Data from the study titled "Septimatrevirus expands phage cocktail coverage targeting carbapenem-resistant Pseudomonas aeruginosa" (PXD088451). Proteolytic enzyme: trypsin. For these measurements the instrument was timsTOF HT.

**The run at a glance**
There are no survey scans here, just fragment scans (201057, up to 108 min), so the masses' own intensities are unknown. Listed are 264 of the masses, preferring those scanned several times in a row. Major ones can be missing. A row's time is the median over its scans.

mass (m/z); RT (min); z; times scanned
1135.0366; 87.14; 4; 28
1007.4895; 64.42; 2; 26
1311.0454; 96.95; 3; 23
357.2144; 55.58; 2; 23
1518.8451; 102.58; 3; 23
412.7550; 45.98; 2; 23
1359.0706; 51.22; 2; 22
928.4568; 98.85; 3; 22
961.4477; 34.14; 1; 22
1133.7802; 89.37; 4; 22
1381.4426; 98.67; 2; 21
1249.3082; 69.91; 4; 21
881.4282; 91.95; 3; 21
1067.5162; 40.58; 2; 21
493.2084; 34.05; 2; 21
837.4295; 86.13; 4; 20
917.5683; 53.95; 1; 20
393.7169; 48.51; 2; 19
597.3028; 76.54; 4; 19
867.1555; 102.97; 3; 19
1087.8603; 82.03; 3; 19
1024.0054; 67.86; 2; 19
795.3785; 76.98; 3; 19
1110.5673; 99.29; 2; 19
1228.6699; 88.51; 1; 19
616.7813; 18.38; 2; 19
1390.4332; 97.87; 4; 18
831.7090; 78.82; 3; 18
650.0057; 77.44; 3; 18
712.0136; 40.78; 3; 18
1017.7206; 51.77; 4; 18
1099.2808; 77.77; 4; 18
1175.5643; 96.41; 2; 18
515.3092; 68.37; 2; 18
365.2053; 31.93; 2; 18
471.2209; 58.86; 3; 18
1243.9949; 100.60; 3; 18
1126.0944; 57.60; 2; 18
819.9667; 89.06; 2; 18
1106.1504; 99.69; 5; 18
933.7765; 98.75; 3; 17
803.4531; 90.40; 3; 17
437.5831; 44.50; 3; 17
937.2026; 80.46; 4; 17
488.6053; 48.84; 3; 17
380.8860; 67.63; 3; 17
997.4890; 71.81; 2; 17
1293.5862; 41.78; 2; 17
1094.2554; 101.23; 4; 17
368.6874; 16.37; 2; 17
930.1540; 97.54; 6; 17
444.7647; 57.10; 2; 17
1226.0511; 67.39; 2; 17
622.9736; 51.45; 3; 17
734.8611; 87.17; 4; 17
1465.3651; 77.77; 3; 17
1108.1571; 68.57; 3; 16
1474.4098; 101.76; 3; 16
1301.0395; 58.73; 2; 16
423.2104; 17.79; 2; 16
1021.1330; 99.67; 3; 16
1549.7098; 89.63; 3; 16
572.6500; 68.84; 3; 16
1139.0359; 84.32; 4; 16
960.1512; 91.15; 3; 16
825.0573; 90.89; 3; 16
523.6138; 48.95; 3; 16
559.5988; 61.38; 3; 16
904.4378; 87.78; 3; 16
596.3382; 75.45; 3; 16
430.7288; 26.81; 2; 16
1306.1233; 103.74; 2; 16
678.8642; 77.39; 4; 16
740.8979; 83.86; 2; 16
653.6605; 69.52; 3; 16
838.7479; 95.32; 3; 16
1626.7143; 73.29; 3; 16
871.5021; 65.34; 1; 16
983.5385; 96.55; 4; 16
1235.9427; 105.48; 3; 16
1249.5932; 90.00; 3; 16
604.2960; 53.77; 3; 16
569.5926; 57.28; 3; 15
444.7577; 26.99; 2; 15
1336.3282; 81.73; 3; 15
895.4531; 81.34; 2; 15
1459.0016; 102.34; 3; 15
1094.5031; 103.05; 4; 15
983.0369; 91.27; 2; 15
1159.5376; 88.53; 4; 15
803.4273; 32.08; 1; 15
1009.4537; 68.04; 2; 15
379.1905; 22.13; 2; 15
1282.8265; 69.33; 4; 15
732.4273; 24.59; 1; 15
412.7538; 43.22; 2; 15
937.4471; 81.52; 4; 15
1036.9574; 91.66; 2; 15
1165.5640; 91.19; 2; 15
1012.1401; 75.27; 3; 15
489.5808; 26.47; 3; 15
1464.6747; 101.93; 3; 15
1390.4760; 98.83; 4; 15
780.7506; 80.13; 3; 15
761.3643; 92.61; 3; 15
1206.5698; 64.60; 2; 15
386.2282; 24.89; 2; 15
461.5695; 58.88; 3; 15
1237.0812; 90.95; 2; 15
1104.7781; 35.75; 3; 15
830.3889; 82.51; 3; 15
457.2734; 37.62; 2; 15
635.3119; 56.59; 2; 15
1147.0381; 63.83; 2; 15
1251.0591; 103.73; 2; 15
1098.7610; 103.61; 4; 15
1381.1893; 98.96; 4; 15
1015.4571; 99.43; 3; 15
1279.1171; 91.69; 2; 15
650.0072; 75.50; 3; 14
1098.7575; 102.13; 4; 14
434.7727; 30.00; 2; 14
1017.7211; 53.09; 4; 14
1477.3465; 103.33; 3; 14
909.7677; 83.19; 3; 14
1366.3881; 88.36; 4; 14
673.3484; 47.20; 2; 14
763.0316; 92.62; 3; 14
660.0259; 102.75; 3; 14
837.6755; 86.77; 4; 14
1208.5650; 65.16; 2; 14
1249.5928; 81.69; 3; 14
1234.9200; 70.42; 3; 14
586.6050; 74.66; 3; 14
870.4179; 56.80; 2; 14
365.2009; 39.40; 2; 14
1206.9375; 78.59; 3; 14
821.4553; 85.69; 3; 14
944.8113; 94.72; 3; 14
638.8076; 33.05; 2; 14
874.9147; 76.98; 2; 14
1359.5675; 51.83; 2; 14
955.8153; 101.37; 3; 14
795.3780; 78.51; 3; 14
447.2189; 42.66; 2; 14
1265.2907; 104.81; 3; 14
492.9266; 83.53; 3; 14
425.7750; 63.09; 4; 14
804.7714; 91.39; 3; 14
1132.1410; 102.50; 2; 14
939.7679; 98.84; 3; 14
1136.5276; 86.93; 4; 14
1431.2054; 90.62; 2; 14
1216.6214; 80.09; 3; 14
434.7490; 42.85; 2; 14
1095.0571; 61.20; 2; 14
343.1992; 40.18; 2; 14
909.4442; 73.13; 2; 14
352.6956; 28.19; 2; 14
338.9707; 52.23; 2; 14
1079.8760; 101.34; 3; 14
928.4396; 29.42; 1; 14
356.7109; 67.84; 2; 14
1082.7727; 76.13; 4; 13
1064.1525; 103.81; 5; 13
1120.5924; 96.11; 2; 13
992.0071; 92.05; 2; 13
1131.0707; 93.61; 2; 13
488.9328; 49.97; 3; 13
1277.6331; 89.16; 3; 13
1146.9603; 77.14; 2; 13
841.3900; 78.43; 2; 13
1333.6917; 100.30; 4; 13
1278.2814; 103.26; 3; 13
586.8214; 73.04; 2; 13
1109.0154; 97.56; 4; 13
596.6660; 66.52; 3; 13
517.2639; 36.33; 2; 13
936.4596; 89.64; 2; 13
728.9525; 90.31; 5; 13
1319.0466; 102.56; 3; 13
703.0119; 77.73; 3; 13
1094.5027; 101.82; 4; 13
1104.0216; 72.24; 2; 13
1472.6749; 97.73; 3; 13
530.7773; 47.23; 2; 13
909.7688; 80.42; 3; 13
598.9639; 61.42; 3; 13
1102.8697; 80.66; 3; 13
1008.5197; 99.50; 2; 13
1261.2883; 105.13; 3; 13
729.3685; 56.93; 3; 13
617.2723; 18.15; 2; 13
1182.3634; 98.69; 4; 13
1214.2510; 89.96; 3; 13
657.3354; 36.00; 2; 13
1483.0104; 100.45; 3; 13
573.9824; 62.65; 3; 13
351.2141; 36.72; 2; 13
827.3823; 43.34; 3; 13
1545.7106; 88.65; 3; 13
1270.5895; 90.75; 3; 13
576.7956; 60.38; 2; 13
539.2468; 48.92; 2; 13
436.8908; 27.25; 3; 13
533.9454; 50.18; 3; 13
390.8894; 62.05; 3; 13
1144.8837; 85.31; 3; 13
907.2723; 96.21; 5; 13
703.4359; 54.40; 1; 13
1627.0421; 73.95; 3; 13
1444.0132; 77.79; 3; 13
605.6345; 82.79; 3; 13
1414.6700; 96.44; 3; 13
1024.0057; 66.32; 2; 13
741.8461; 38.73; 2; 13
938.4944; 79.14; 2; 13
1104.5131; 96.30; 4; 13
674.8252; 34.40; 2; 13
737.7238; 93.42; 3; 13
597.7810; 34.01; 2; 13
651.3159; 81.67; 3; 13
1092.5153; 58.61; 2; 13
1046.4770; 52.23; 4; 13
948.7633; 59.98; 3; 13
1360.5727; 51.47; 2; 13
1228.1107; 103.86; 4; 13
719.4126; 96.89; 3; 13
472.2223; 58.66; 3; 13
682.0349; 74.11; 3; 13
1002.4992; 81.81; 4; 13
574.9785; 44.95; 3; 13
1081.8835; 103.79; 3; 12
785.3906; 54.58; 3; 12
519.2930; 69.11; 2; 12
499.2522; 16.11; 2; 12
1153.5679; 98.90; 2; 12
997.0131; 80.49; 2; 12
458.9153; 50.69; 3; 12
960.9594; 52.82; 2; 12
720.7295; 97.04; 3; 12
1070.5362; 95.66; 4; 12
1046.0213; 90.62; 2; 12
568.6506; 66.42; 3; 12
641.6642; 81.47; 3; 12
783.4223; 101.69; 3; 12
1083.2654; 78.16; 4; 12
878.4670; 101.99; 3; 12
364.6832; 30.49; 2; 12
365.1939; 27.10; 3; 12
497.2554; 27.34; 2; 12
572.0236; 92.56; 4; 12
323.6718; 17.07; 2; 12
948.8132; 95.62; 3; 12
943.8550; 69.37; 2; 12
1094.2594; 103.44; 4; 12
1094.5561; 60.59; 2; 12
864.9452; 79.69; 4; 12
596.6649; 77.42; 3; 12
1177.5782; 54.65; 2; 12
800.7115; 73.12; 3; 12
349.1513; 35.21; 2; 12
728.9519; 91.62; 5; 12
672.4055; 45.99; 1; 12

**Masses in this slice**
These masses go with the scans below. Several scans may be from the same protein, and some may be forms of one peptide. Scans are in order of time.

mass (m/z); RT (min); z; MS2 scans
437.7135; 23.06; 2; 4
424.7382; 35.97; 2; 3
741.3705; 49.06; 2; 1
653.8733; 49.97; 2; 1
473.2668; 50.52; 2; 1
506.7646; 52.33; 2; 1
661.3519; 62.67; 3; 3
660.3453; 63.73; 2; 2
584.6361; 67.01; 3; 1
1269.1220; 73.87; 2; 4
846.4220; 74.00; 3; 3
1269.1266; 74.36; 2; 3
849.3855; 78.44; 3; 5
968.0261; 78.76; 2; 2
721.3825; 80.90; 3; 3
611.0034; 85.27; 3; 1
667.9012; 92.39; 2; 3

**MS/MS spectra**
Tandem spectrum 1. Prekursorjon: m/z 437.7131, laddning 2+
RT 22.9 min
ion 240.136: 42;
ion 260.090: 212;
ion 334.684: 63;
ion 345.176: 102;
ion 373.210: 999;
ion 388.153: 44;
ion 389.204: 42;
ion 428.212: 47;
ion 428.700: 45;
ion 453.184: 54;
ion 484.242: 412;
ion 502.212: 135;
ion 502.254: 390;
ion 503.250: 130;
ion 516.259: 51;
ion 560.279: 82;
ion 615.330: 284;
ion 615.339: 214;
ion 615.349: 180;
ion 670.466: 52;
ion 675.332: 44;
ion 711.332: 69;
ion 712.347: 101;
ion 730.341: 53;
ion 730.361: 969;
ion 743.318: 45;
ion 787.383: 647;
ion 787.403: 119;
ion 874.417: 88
Peak labels: 373.210 y3, 502.254 y4, 615.339 y5, 730.361 y6, 787.383 y7, 260.090 b3, 502.212 b5, 484.242 y4-18, 712.347 y6-18, 428.700 parent-18(2+), 874.417 parent
Possible sequences:
* SGDIEPEK - 99%

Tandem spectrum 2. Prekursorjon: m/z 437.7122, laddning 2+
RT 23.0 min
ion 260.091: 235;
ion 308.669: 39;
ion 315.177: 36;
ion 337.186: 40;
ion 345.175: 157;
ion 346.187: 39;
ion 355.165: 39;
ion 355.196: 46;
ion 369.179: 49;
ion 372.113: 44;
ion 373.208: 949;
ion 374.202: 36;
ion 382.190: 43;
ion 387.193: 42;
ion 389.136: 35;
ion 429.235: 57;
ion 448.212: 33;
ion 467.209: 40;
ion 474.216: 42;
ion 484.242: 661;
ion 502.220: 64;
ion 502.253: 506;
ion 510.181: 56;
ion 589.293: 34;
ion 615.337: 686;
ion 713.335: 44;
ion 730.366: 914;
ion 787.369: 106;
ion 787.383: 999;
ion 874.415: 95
The same precursor as scan 1 and at about the same time. Recurring here: that scan's b3, b5, y3, y4, y5, y6 and y7.
Peak labels: 373.208 y3, 502.253 y4, 615.337 y5, 730.366 y6, 787.383 y7, 260.091 b3, 502.220 b5, 355.196 y3-18, 484.242 y4-18, 713.335 y6-17, 355.165 b4-18, 874.415 parent
Possible sequences:
* SGDIEPEK - 99%

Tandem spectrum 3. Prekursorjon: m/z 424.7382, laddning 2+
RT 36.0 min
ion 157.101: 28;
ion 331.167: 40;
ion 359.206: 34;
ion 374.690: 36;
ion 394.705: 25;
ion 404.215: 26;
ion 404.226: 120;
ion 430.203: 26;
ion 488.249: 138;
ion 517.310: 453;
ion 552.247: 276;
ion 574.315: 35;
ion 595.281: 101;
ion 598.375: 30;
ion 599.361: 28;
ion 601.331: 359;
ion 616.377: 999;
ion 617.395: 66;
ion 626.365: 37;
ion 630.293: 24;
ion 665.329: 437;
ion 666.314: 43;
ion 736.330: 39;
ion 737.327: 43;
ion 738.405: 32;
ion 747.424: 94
Peak labels: 404.226 y3, 517.310 y4, 616.377 y5, 747.424 y6, 598.375 y5-18, 599.361 y5-17
Possible sequences:
* TMVIQTR - 95%

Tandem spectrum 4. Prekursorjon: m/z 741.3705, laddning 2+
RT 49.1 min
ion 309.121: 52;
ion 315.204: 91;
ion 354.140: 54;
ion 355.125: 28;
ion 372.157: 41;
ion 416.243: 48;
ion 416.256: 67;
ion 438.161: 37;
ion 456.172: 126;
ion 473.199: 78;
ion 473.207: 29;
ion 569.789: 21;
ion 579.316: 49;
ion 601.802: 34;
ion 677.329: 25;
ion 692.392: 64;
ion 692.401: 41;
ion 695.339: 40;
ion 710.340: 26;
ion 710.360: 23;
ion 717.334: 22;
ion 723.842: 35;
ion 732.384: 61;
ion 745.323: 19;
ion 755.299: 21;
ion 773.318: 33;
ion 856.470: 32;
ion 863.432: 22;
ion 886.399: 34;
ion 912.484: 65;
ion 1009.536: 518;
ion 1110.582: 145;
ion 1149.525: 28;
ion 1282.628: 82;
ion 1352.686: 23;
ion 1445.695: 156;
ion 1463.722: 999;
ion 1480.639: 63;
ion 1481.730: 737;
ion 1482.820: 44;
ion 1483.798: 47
Peak labels: 315.204 y3, 416.256 y4, 579.316 y5, 692.401 y6, 912.484 y8, 1009.536 y9, 1110.582 y10, 1282.628 y12, 677.329 y13(2+), 372.157 b4, 473.199 b5, 354.140 b4-18, 355.125 b4-17, 456.172 b5-17, 773.318 b8-17, 886.399 b9-17, 1149.525 b11-18, 1481.730 parent, 695.339 PGYLYT internal
Possible sequences:
* QAGDTPGYLYTPAK - 99%

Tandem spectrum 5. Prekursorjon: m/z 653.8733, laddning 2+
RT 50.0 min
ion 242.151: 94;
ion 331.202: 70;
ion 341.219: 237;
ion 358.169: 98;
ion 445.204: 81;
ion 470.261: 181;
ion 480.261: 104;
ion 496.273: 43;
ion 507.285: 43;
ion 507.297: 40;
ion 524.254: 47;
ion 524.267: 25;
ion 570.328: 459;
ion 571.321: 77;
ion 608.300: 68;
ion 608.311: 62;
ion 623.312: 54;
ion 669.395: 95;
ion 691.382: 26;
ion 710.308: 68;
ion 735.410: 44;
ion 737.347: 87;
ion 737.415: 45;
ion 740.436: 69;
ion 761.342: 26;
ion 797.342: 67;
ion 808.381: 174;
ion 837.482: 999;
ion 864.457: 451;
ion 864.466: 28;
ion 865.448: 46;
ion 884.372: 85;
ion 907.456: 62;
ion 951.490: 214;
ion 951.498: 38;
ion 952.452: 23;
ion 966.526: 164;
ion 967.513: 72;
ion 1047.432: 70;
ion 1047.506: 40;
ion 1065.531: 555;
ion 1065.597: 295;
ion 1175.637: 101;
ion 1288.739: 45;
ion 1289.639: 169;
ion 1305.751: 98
Peak labels: 331.202 y3, 570.328 y6, 669.395 y7, 740.436 y8, 837.482 y9, 966.526 y10, 1065.597 y11, 242.151 b2, 341.219 b3, 470.261 b4, 737.415 b7, 1175.637 y12-18, 507.297 PAVPAA internal
Possible sequences:
* IQVEPAVPAAPSK - 99%

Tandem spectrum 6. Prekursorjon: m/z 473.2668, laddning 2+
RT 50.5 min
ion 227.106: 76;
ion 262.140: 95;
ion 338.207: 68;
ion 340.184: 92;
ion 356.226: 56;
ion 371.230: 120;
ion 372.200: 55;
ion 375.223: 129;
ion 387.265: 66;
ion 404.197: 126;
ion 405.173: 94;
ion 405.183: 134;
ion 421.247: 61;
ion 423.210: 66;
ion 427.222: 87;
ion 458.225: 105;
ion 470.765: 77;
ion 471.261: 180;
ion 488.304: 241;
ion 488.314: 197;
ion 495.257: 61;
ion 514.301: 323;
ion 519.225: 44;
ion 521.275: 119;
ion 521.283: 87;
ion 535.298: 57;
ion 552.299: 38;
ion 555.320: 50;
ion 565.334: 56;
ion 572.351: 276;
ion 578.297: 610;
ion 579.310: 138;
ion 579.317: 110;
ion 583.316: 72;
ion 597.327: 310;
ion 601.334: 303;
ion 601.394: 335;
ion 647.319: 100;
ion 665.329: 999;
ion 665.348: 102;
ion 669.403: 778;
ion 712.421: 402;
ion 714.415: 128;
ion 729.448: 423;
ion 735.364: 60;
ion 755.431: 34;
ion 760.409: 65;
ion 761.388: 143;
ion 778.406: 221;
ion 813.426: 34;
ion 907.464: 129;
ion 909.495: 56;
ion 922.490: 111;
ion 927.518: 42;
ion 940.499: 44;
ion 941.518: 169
Peak labels: 262.140 y2, 375.223 y3, 488.304 y4, 601.394 y5, 729.448 y6, 458.225 b4, 712.421 y6-17, 356.226 y6-18(2+)
Possible sequences:
* DTQLLLDK - 90%

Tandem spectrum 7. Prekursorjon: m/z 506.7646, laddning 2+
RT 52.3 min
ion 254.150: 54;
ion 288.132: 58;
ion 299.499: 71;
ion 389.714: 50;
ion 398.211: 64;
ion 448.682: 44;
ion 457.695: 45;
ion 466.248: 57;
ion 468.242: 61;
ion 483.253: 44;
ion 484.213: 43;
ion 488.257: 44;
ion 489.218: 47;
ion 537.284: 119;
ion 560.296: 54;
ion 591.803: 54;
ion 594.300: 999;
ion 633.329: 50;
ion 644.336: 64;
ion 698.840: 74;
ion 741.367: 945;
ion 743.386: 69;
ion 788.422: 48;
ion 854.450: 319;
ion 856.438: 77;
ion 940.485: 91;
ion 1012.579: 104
Peak labels: 466.248 y3, 537.284 y4, 594.300 y5, 741.367 y6, 854.450 y7, 254.150 b3-18
Possible sequences:
* ASLFGAQYR - 99%

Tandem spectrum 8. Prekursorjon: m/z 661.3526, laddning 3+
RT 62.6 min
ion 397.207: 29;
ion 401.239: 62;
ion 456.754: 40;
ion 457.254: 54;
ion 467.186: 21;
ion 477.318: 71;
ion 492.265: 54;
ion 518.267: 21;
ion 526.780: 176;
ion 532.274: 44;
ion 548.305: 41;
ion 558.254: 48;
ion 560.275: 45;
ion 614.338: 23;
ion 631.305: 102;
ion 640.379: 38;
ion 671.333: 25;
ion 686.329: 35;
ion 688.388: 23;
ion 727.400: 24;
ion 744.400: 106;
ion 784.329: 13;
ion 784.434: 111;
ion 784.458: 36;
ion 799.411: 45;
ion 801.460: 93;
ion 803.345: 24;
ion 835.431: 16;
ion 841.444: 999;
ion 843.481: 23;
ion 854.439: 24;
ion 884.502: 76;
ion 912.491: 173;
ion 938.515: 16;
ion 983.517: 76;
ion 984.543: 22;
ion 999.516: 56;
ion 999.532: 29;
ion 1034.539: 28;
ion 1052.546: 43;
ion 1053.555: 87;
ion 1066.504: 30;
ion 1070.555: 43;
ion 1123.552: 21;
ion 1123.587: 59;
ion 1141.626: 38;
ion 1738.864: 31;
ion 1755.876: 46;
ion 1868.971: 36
Peak labels: 397.207 y3, 560.275 y4, 631.305 y5, 744.400 y6, 841.444 y7, 999.516 y9, 1755.876 y16, 1868.971 y17, 477.318 b4, 640.379 b5, 727.400 b6, 784.434 b7, 912.491 b8, 456.754 b8(2+), 983.517 b9, 492.265 b9(2+), 1070.555 b10, 1738.864 y16-17, 1052.546 b10-18, 1053.555 b10-17, 526.780 b10-18(2+), 1123.587 b11-18, 884.502 a8, 532.274 PIAYS internal
Possible sequences:
* ILLHYSGQASAPIAYSYK - 99%

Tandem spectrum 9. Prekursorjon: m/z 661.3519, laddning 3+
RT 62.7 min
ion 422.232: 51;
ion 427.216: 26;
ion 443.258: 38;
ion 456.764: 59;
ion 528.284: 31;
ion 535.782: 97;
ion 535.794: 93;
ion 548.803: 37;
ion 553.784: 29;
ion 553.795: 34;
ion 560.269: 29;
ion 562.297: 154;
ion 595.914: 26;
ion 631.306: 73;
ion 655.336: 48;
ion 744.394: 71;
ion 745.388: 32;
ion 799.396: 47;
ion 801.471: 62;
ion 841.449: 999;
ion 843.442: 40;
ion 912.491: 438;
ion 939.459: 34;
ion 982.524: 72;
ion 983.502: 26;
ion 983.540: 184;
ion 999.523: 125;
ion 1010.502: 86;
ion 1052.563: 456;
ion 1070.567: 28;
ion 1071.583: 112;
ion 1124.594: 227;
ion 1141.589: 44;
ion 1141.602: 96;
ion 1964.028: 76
Same precursor as scan 8 and at about the same time. Shared peaks include scan 8's b8, b9, b10, y4, y5, y6, y7 and y9.
Peak labels: 560.269 y4, 631.306 y5, 744.394 y6, 841.449 y7, 999.523 y9, 912.491 b8, 983.540 b9, 1070.567 b10, 535.782 b10(2+), 1141.602 b11, 1052.563 b10-18, 1124.594 b11-17, 562.297 b11-18(2+), 655.336 parent-18(3+)
Possible sequences:
* ILLHYSGQASAPIAYSYK - 90%

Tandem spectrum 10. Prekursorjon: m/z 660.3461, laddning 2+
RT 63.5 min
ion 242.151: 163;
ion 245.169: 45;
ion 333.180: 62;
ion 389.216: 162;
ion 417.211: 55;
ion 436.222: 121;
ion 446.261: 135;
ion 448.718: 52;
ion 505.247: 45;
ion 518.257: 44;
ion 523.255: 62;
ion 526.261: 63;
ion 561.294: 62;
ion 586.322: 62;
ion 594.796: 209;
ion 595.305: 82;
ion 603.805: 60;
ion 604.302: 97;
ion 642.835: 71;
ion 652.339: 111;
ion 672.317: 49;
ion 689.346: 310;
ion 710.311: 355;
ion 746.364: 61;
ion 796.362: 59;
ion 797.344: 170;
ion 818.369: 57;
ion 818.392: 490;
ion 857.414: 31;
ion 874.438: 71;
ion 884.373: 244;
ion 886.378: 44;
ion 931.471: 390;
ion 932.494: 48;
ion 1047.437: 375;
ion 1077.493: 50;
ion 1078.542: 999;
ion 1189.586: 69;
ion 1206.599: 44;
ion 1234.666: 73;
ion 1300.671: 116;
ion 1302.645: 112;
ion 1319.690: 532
Peak labels: 333.180 y3, 446.261 y4, 561.294 y5, 689.346 y6, 818.392 y7, 931.471 y8, 1078.542 y9, 1206.599 y10, 603.805 y10(2+), 242.151 b2, 389.216 b3, 874.438 b7, 672.317 y6-17, 1189.586 y10-17, 594.796 y10-18(2+), 857.414 b7-17, 1319.690 parent
Possible sequences:
* LQFLEQDIEGK - 99%

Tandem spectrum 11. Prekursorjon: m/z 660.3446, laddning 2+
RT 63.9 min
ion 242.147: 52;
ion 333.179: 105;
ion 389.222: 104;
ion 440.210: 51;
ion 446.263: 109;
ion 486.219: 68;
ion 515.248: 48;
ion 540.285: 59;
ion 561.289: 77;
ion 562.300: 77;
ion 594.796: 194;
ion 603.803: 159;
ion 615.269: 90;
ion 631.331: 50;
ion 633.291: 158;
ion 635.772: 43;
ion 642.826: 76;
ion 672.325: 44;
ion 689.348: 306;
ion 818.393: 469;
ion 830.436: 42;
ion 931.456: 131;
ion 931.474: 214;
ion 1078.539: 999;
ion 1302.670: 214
The same precursor as scan 10 and at about the same time. Recurring here: scan 10's y3, y4, y5, y6, y7, y8, y9 and y10(2+).
Peak labels: 333.179 y3, 446.263 y4, 561.289 y5, 689.348 y6, 818.393 y7, 931.474 y8, 1078.539 y9, 603.803 y10(2+), 242.147 b2, 389.222 b3, 672.325 y6-17, 594.796 y10-18(2+), 486.219 LEQD internal
Possible sequences:
* LQFLEQDIEGK - 99%

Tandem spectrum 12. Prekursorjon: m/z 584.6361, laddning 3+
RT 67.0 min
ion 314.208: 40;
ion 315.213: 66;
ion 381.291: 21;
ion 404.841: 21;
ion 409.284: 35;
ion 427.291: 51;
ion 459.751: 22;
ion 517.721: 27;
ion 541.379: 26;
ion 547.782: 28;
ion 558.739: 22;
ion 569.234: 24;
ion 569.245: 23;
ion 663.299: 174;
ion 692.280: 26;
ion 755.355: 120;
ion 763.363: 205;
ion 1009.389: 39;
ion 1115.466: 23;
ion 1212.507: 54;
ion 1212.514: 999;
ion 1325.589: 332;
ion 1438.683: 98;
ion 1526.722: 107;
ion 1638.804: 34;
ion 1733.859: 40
Peak labels: 755.355 y6, 1115.466 y9, 1212.514 y10, 1325.589 y11, 663.299 y11(2+), 1438.683 y12, 763.363 y13(2+), 1638.804 y14, 314.208 b3, 427.291 b4, 409.284 b4-18
Possible sequences:
* IISLLPC[Carbamidomethyl]AEPH[Carbamidomethyl]MADK - 45%
* IISLLPC[Carbamidomethyl]AEPHM[Carbamidomethyl]ADK - 15%
* IISLLPC[Carbamidomethyl]AEPHMAD[Carbamidomethyl]K - 5%
* IISLLPC[Carbamidomethyl]AEPHMADK[Carbamidomethyl] - 5%
The peaks do not settle the modification site.

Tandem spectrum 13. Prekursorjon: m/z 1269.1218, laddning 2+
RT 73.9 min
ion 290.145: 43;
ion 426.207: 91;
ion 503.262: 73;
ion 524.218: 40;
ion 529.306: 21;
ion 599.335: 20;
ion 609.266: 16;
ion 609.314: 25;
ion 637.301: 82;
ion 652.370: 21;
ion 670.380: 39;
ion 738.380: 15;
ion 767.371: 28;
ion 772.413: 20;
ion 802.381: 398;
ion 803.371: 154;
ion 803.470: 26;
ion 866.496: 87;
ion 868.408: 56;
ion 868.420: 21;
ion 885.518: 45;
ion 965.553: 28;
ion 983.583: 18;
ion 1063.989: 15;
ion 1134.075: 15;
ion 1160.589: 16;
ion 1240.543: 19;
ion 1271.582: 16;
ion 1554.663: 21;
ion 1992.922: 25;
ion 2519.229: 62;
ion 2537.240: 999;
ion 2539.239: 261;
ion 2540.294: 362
Peak labels: 290.145 y2, 503.262 y4, 767.371 y6, 868.420 y7, 1240.543 y10, 1554.663 y13, 599.335 b6, 670.380 b7, 983.583 b10, 1992.922 y18-17, 652.370 b7-18, 866.496 b9-18, 965.553 b10-18, 2537.240 parent
Possible sequences:
* VLSLDAATIVGEQQDETTYNVDR - 90%

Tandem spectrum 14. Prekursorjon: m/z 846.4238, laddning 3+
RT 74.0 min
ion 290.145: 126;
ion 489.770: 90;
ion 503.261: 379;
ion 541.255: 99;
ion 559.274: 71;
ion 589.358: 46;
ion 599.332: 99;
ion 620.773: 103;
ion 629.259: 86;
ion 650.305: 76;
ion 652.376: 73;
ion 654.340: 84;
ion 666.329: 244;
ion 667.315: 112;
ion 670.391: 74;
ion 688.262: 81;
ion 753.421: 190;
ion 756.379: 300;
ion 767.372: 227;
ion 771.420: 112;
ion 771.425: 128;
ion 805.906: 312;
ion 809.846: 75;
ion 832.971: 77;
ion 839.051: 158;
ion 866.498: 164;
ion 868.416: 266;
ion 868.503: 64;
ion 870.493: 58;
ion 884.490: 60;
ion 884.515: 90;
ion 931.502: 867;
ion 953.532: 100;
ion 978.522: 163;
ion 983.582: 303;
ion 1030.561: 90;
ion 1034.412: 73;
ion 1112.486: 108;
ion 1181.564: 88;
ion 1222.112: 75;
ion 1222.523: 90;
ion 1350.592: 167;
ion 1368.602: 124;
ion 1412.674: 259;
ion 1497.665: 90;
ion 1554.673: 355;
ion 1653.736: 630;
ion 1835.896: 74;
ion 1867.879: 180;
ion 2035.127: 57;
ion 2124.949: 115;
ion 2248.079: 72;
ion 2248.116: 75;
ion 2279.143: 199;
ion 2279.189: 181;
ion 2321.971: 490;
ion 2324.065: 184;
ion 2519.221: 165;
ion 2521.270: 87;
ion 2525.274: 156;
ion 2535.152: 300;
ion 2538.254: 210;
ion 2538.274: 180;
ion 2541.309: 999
Same neutral mass as scan 13, in a different charge state and at about the same time. Recurring here: that scan's b6, b10, y2, y4, y6, y7 and y13.
Peak labels: 290.145 y2, 503.261 y4, 666.329 y5, 767.372 y6, 868.416 y7, 1112.486 y9, 620.773 y10(2+), 1368.602 y11, 1497.665 y12, 1554.673 y13, 1653.736 y14, 1867.879 y16, 2124.949 y19, 599.332 b6, 771.425 b8, 884.515 b9, 983.582 b10, 2248.116 b21, 1222.523 y10-18, 1350.592 y11-18, 652.376 b7-18, 753.421 b8-18, 866.498 b9-18
Possible sequences:
* VLSLDAATIVGEQQDETTYNVDR - 99%

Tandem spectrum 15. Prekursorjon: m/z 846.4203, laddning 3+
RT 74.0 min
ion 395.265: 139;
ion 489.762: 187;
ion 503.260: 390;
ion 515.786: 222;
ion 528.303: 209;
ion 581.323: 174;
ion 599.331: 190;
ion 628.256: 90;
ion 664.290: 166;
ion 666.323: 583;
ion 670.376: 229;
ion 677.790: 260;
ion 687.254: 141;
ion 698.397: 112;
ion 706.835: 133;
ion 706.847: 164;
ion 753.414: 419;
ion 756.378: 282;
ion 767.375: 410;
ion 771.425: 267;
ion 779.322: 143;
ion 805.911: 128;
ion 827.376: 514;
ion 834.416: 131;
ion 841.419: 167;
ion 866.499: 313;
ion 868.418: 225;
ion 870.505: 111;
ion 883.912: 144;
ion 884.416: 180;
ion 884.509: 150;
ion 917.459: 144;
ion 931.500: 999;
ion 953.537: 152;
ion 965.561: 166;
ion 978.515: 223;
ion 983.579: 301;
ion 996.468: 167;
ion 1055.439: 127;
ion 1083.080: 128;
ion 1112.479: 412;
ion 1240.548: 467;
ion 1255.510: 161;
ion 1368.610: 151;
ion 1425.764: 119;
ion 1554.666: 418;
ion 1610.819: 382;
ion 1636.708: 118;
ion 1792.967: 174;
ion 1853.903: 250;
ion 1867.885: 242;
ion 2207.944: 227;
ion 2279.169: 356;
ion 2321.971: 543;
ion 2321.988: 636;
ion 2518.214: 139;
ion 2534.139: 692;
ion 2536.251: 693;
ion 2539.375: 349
The same neutral mass as scan 13, in a different charge state and at about the same time. Shared peaks include that scan's b6, b7, b10, y4, y6, y7, y10 and y13.
Peak labels: 503.260 y4, 666.323 y5, 767.375 y6, 868.418 y7, 1112.479 y9, 1240.548 y10, 1368.610 y11, 1554.666 y13, 827.376 y14(2+), 883.912 y15(2+), 1867.885 y16, 528.303 b5, 599.331 b6, 670.376 b7, 771.425 b8, 884.509 b9, 983.579 b10, 1425.764 b14, 1636.708 y14-17, 996.468 y18-18(2+), 395.265 b4-18, 581.323 b6-18, 753.414 b8-18, 866.499 b9-18, 965.561 b10-18, 1853.903 b18-18, 884.416 y15(2+) iso1
Possible sequences:
* VLSLDAATIVGEQQDETTYNVDR - 99%

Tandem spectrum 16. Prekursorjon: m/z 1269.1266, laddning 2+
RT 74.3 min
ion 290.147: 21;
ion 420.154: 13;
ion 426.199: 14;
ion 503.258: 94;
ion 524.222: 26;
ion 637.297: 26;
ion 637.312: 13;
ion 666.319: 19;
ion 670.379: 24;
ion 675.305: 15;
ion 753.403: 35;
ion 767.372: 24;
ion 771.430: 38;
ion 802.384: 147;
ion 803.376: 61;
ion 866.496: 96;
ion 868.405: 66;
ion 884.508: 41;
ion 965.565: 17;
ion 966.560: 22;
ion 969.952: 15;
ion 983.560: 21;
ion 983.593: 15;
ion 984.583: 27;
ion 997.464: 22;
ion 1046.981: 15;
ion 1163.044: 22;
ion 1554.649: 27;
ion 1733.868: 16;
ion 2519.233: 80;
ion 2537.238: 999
The same neutral mass as scan 15, in a different charge state and at about the same time. Shared peaks include that scan's b8, b9, b10, y4, y5, y6, y7 and y13.
Peak labels: 290.147 y2, 503.258 y4, 666.319 y5, 767.372 y6, 868.405 y7, 997.464 y8, 1554.649 y13, 969.952 y17(2+), 1163.044 y21(2+), 670.379 b7, 771.430 b8, 884.508 b9, 983.593 b10, 753.403 b8-18, 866.496 b9-18, 965.565 b10-18, 2537.238 parent
Possible sequences:
* VLSLDAATIVGEQQDETTYNVDR - 99%

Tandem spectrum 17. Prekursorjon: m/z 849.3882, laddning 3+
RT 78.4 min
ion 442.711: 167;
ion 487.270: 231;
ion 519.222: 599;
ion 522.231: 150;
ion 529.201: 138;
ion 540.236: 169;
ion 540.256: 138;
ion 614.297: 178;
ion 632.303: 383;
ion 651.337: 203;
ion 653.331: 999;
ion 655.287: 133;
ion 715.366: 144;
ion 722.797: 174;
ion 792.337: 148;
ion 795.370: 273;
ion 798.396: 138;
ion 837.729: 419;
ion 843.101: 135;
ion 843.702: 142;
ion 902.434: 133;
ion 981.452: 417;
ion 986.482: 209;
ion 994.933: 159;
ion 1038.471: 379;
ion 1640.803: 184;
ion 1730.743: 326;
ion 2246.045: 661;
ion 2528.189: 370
Peak labels: none
Possible sequences: unidentified

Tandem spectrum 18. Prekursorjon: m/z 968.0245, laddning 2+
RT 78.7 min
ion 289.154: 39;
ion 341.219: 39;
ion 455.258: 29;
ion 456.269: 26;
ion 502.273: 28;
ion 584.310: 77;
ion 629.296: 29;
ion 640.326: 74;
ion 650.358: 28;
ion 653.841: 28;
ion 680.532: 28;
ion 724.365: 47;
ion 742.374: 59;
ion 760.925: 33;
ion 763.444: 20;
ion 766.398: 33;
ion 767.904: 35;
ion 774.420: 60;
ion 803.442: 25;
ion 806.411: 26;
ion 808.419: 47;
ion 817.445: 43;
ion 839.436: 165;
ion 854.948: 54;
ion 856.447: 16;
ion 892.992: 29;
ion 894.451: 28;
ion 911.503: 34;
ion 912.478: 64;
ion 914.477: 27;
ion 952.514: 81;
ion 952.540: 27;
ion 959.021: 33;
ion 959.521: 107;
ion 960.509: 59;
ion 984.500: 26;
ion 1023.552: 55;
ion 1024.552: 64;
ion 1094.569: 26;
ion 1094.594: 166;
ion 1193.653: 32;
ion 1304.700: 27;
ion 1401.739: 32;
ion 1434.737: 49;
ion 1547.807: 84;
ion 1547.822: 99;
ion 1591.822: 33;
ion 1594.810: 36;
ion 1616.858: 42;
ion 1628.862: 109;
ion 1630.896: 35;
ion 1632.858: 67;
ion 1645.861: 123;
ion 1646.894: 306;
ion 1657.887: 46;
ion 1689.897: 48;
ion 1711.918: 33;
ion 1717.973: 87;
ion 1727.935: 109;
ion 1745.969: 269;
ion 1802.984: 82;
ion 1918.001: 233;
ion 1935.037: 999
Peak labels: 289.154 y3, 839.436 y8, 952.514 y9, 1023.552 y10, 1094.594 y11, 1193.653 y12, 1594.810 y16, 341.219 b3, 455.258 b4, 584.310 b5, 742.374 b7, 912.478 b9, 1547.822 b15, 774.420 b15(2+), 1646.894 b16, 1745.969 b17, 1802.984 b18, 1689.897 y17-18, 724.365 b7-18, 894.451 b9-18, 1628.862 b16-18, 1727.935 b17-18, 892.992 b18-18(2+), 959.021 parent-18(2+), 959.521 parent-17(2+), 1935.037 parent, 1024.552 y10 iso1
Possible sequences:
* ININEGTVAAISHINVVGN - 99%

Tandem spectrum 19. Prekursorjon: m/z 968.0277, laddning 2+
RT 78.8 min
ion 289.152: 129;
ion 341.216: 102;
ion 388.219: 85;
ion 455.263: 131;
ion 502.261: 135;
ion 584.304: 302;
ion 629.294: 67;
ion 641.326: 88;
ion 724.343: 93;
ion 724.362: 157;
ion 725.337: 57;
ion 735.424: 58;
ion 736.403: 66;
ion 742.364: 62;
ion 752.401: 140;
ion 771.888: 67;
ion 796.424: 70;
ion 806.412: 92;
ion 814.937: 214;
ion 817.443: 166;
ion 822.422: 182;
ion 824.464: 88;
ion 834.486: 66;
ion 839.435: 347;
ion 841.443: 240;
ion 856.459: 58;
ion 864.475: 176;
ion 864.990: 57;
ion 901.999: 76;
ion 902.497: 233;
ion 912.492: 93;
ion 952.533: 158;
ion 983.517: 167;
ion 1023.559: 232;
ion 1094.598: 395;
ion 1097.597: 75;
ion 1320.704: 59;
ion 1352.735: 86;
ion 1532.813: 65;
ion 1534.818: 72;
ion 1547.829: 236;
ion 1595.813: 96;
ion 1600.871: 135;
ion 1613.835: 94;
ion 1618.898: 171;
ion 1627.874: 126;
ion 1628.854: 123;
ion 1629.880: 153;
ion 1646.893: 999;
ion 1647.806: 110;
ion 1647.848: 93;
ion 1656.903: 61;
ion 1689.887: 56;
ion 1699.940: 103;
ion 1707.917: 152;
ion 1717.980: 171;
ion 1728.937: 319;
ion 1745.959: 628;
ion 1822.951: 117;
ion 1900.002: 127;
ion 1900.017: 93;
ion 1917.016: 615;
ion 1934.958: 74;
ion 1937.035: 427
Same precursor as scan 18 and at about the same time. Shared peaks include that scan's b15, b16, b17, y3, y8, y9, y10 and y11.
Peak labels: 289.152 y3, 388.219 y4, 502.261 y5, 752.401 y7, 839.435 y8, 952.533 y9, 1023.559 y10, 1094.598 y11, 1707.917 y17, 341.216 b3, 455.263 b4, 584.304 b5, 641.326 b6, 742.364 b7, 841.443 b8, 912.492 b9, 983.517 b10, 1320.704 b13, 1547.829 b15, 1646.893 b16, 1745.959 b17, 901.999 b18(2+), 822.422 y8-17, 1689.887 y17-18, 724.362 b7-18, 725.337 b7-17, 1628.854 b16-18, 1629.880 b16-17, 814.937 b16-18(2+), 1728.937 b17-17, 864.475 b17-18(2+), 1618.898 a16
Possible sequences:
* ININEGTVAAISHINVVGN - 99%

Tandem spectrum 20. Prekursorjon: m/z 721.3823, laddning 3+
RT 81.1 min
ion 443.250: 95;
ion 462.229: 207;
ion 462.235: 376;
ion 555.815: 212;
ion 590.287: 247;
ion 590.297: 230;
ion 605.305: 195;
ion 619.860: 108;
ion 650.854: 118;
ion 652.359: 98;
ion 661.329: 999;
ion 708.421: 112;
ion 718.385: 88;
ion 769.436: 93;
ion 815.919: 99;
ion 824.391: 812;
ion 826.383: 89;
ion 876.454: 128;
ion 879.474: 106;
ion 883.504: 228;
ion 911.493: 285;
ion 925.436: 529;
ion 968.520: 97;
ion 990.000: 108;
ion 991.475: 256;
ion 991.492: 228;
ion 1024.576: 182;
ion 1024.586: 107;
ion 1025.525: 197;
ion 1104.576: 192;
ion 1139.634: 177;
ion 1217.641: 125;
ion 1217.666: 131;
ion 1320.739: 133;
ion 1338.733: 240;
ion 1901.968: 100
Peak labels: 462.229 y4, 590.287 y5, 661.329 y6, 824.391 y7, 925.436 y8, 815.919 y15(2+), 1901.968 y18, 911.493 b8, 1024.586 b9, 1338.733 b13, 879.474 b17(2+), 1320.739 b13-18, 883.504 a8
Possible sequences:
* LFGLTHELLGGVTYAQGETR - 99%

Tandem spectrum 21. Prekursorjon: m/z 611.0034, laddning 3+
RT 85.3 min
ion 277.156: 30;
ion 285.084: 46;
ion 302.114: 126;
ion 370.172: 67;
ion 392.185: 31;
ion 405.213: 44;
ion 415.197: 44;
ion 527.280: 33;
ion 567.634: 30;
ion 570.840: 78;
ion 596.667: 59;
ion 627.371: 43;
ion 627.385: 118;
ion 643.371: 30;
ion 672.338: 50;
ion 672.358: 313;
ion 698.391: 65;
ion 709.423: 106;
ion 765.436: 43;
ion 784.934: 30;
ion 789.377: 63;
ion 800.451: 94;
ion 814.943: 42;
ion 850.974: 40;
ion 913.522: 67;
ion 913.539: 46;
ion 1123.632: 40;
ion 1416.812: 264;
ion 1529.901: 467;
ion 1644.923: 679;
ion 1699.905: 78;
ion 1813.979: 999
Peak labels: 672.358 y6, 800.451 y7, 913.539 y8, 570.840 y10(2+), 627.371 y11(2+), 1416.812 y12, 1529.901 y13, 1644.923 y14, 302.114 b2, 415.197 b3, 1123.632 y10-17, 277.156 LY internal, 392.185 DLY internal, 405.213 YIQ internal
Possible sequences:
* WDLYIQVLKPEDLAK - 99%

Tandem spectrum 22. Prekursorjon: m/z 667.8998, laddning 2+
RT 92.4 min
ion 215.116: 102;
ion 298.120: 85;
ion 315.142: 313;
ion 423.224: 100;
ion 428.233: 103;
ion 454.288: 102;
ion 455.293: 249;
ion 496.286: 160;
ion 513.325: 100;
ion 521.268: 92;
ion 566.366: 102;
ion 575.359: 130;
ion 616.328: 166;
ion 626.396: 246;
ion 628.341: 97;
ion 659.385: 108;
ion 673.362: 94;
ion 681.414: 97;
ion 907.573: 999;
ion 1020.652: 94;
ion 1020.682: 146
Peak labels: 513.325 y4, 626.396 y5, 907.573 y8, 454.288 y8(2+), 1020.652 y9, 315.142 b2, 428.233 b3, 496.286 y4-17, 298.120 b2-17, 659.385 parent-17(2+)
Possible sequences:
* WQLPLALPLQR - 90%

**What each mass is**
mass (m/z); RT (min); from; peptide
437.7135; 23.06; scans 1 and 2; SGDIEPEK
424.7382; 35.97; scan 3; TMVIQTR
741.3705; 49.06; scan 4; QAGDTPGYLYTPAK
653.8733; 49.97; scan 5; IQVEPAVPAAPSK
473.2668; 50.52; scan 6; DTQLLLDK
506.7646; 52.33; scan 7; ASLFGAQYR
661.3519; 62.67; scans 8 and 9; ILLHYSGQASAPIAYSYK
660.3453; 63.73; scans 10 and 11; LQFLEQDIEGK
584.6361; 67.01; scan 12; IISLLPC[Carbamidomethyl]AEPH[Carbamidomethyl]MADK (only a guess)
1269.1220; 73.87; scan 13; VLSLDAATIVGEQQDETTYNVDR
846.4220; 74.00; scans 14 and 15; VLSLDAATIVGEQQDETTYNVDR
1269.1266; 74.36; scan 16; VLSLDAATIVGEQQDETTYNVDR
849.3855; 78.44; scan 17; unknown
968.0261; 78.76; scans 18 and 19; ININEGTVAAISHINVVGN
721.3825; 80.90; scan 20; LFGLTHELLGGVTYAQGETR
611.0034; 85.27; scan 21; WDLYIQVLKPEDLAK
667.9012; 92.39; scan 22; WQLPLALPLQR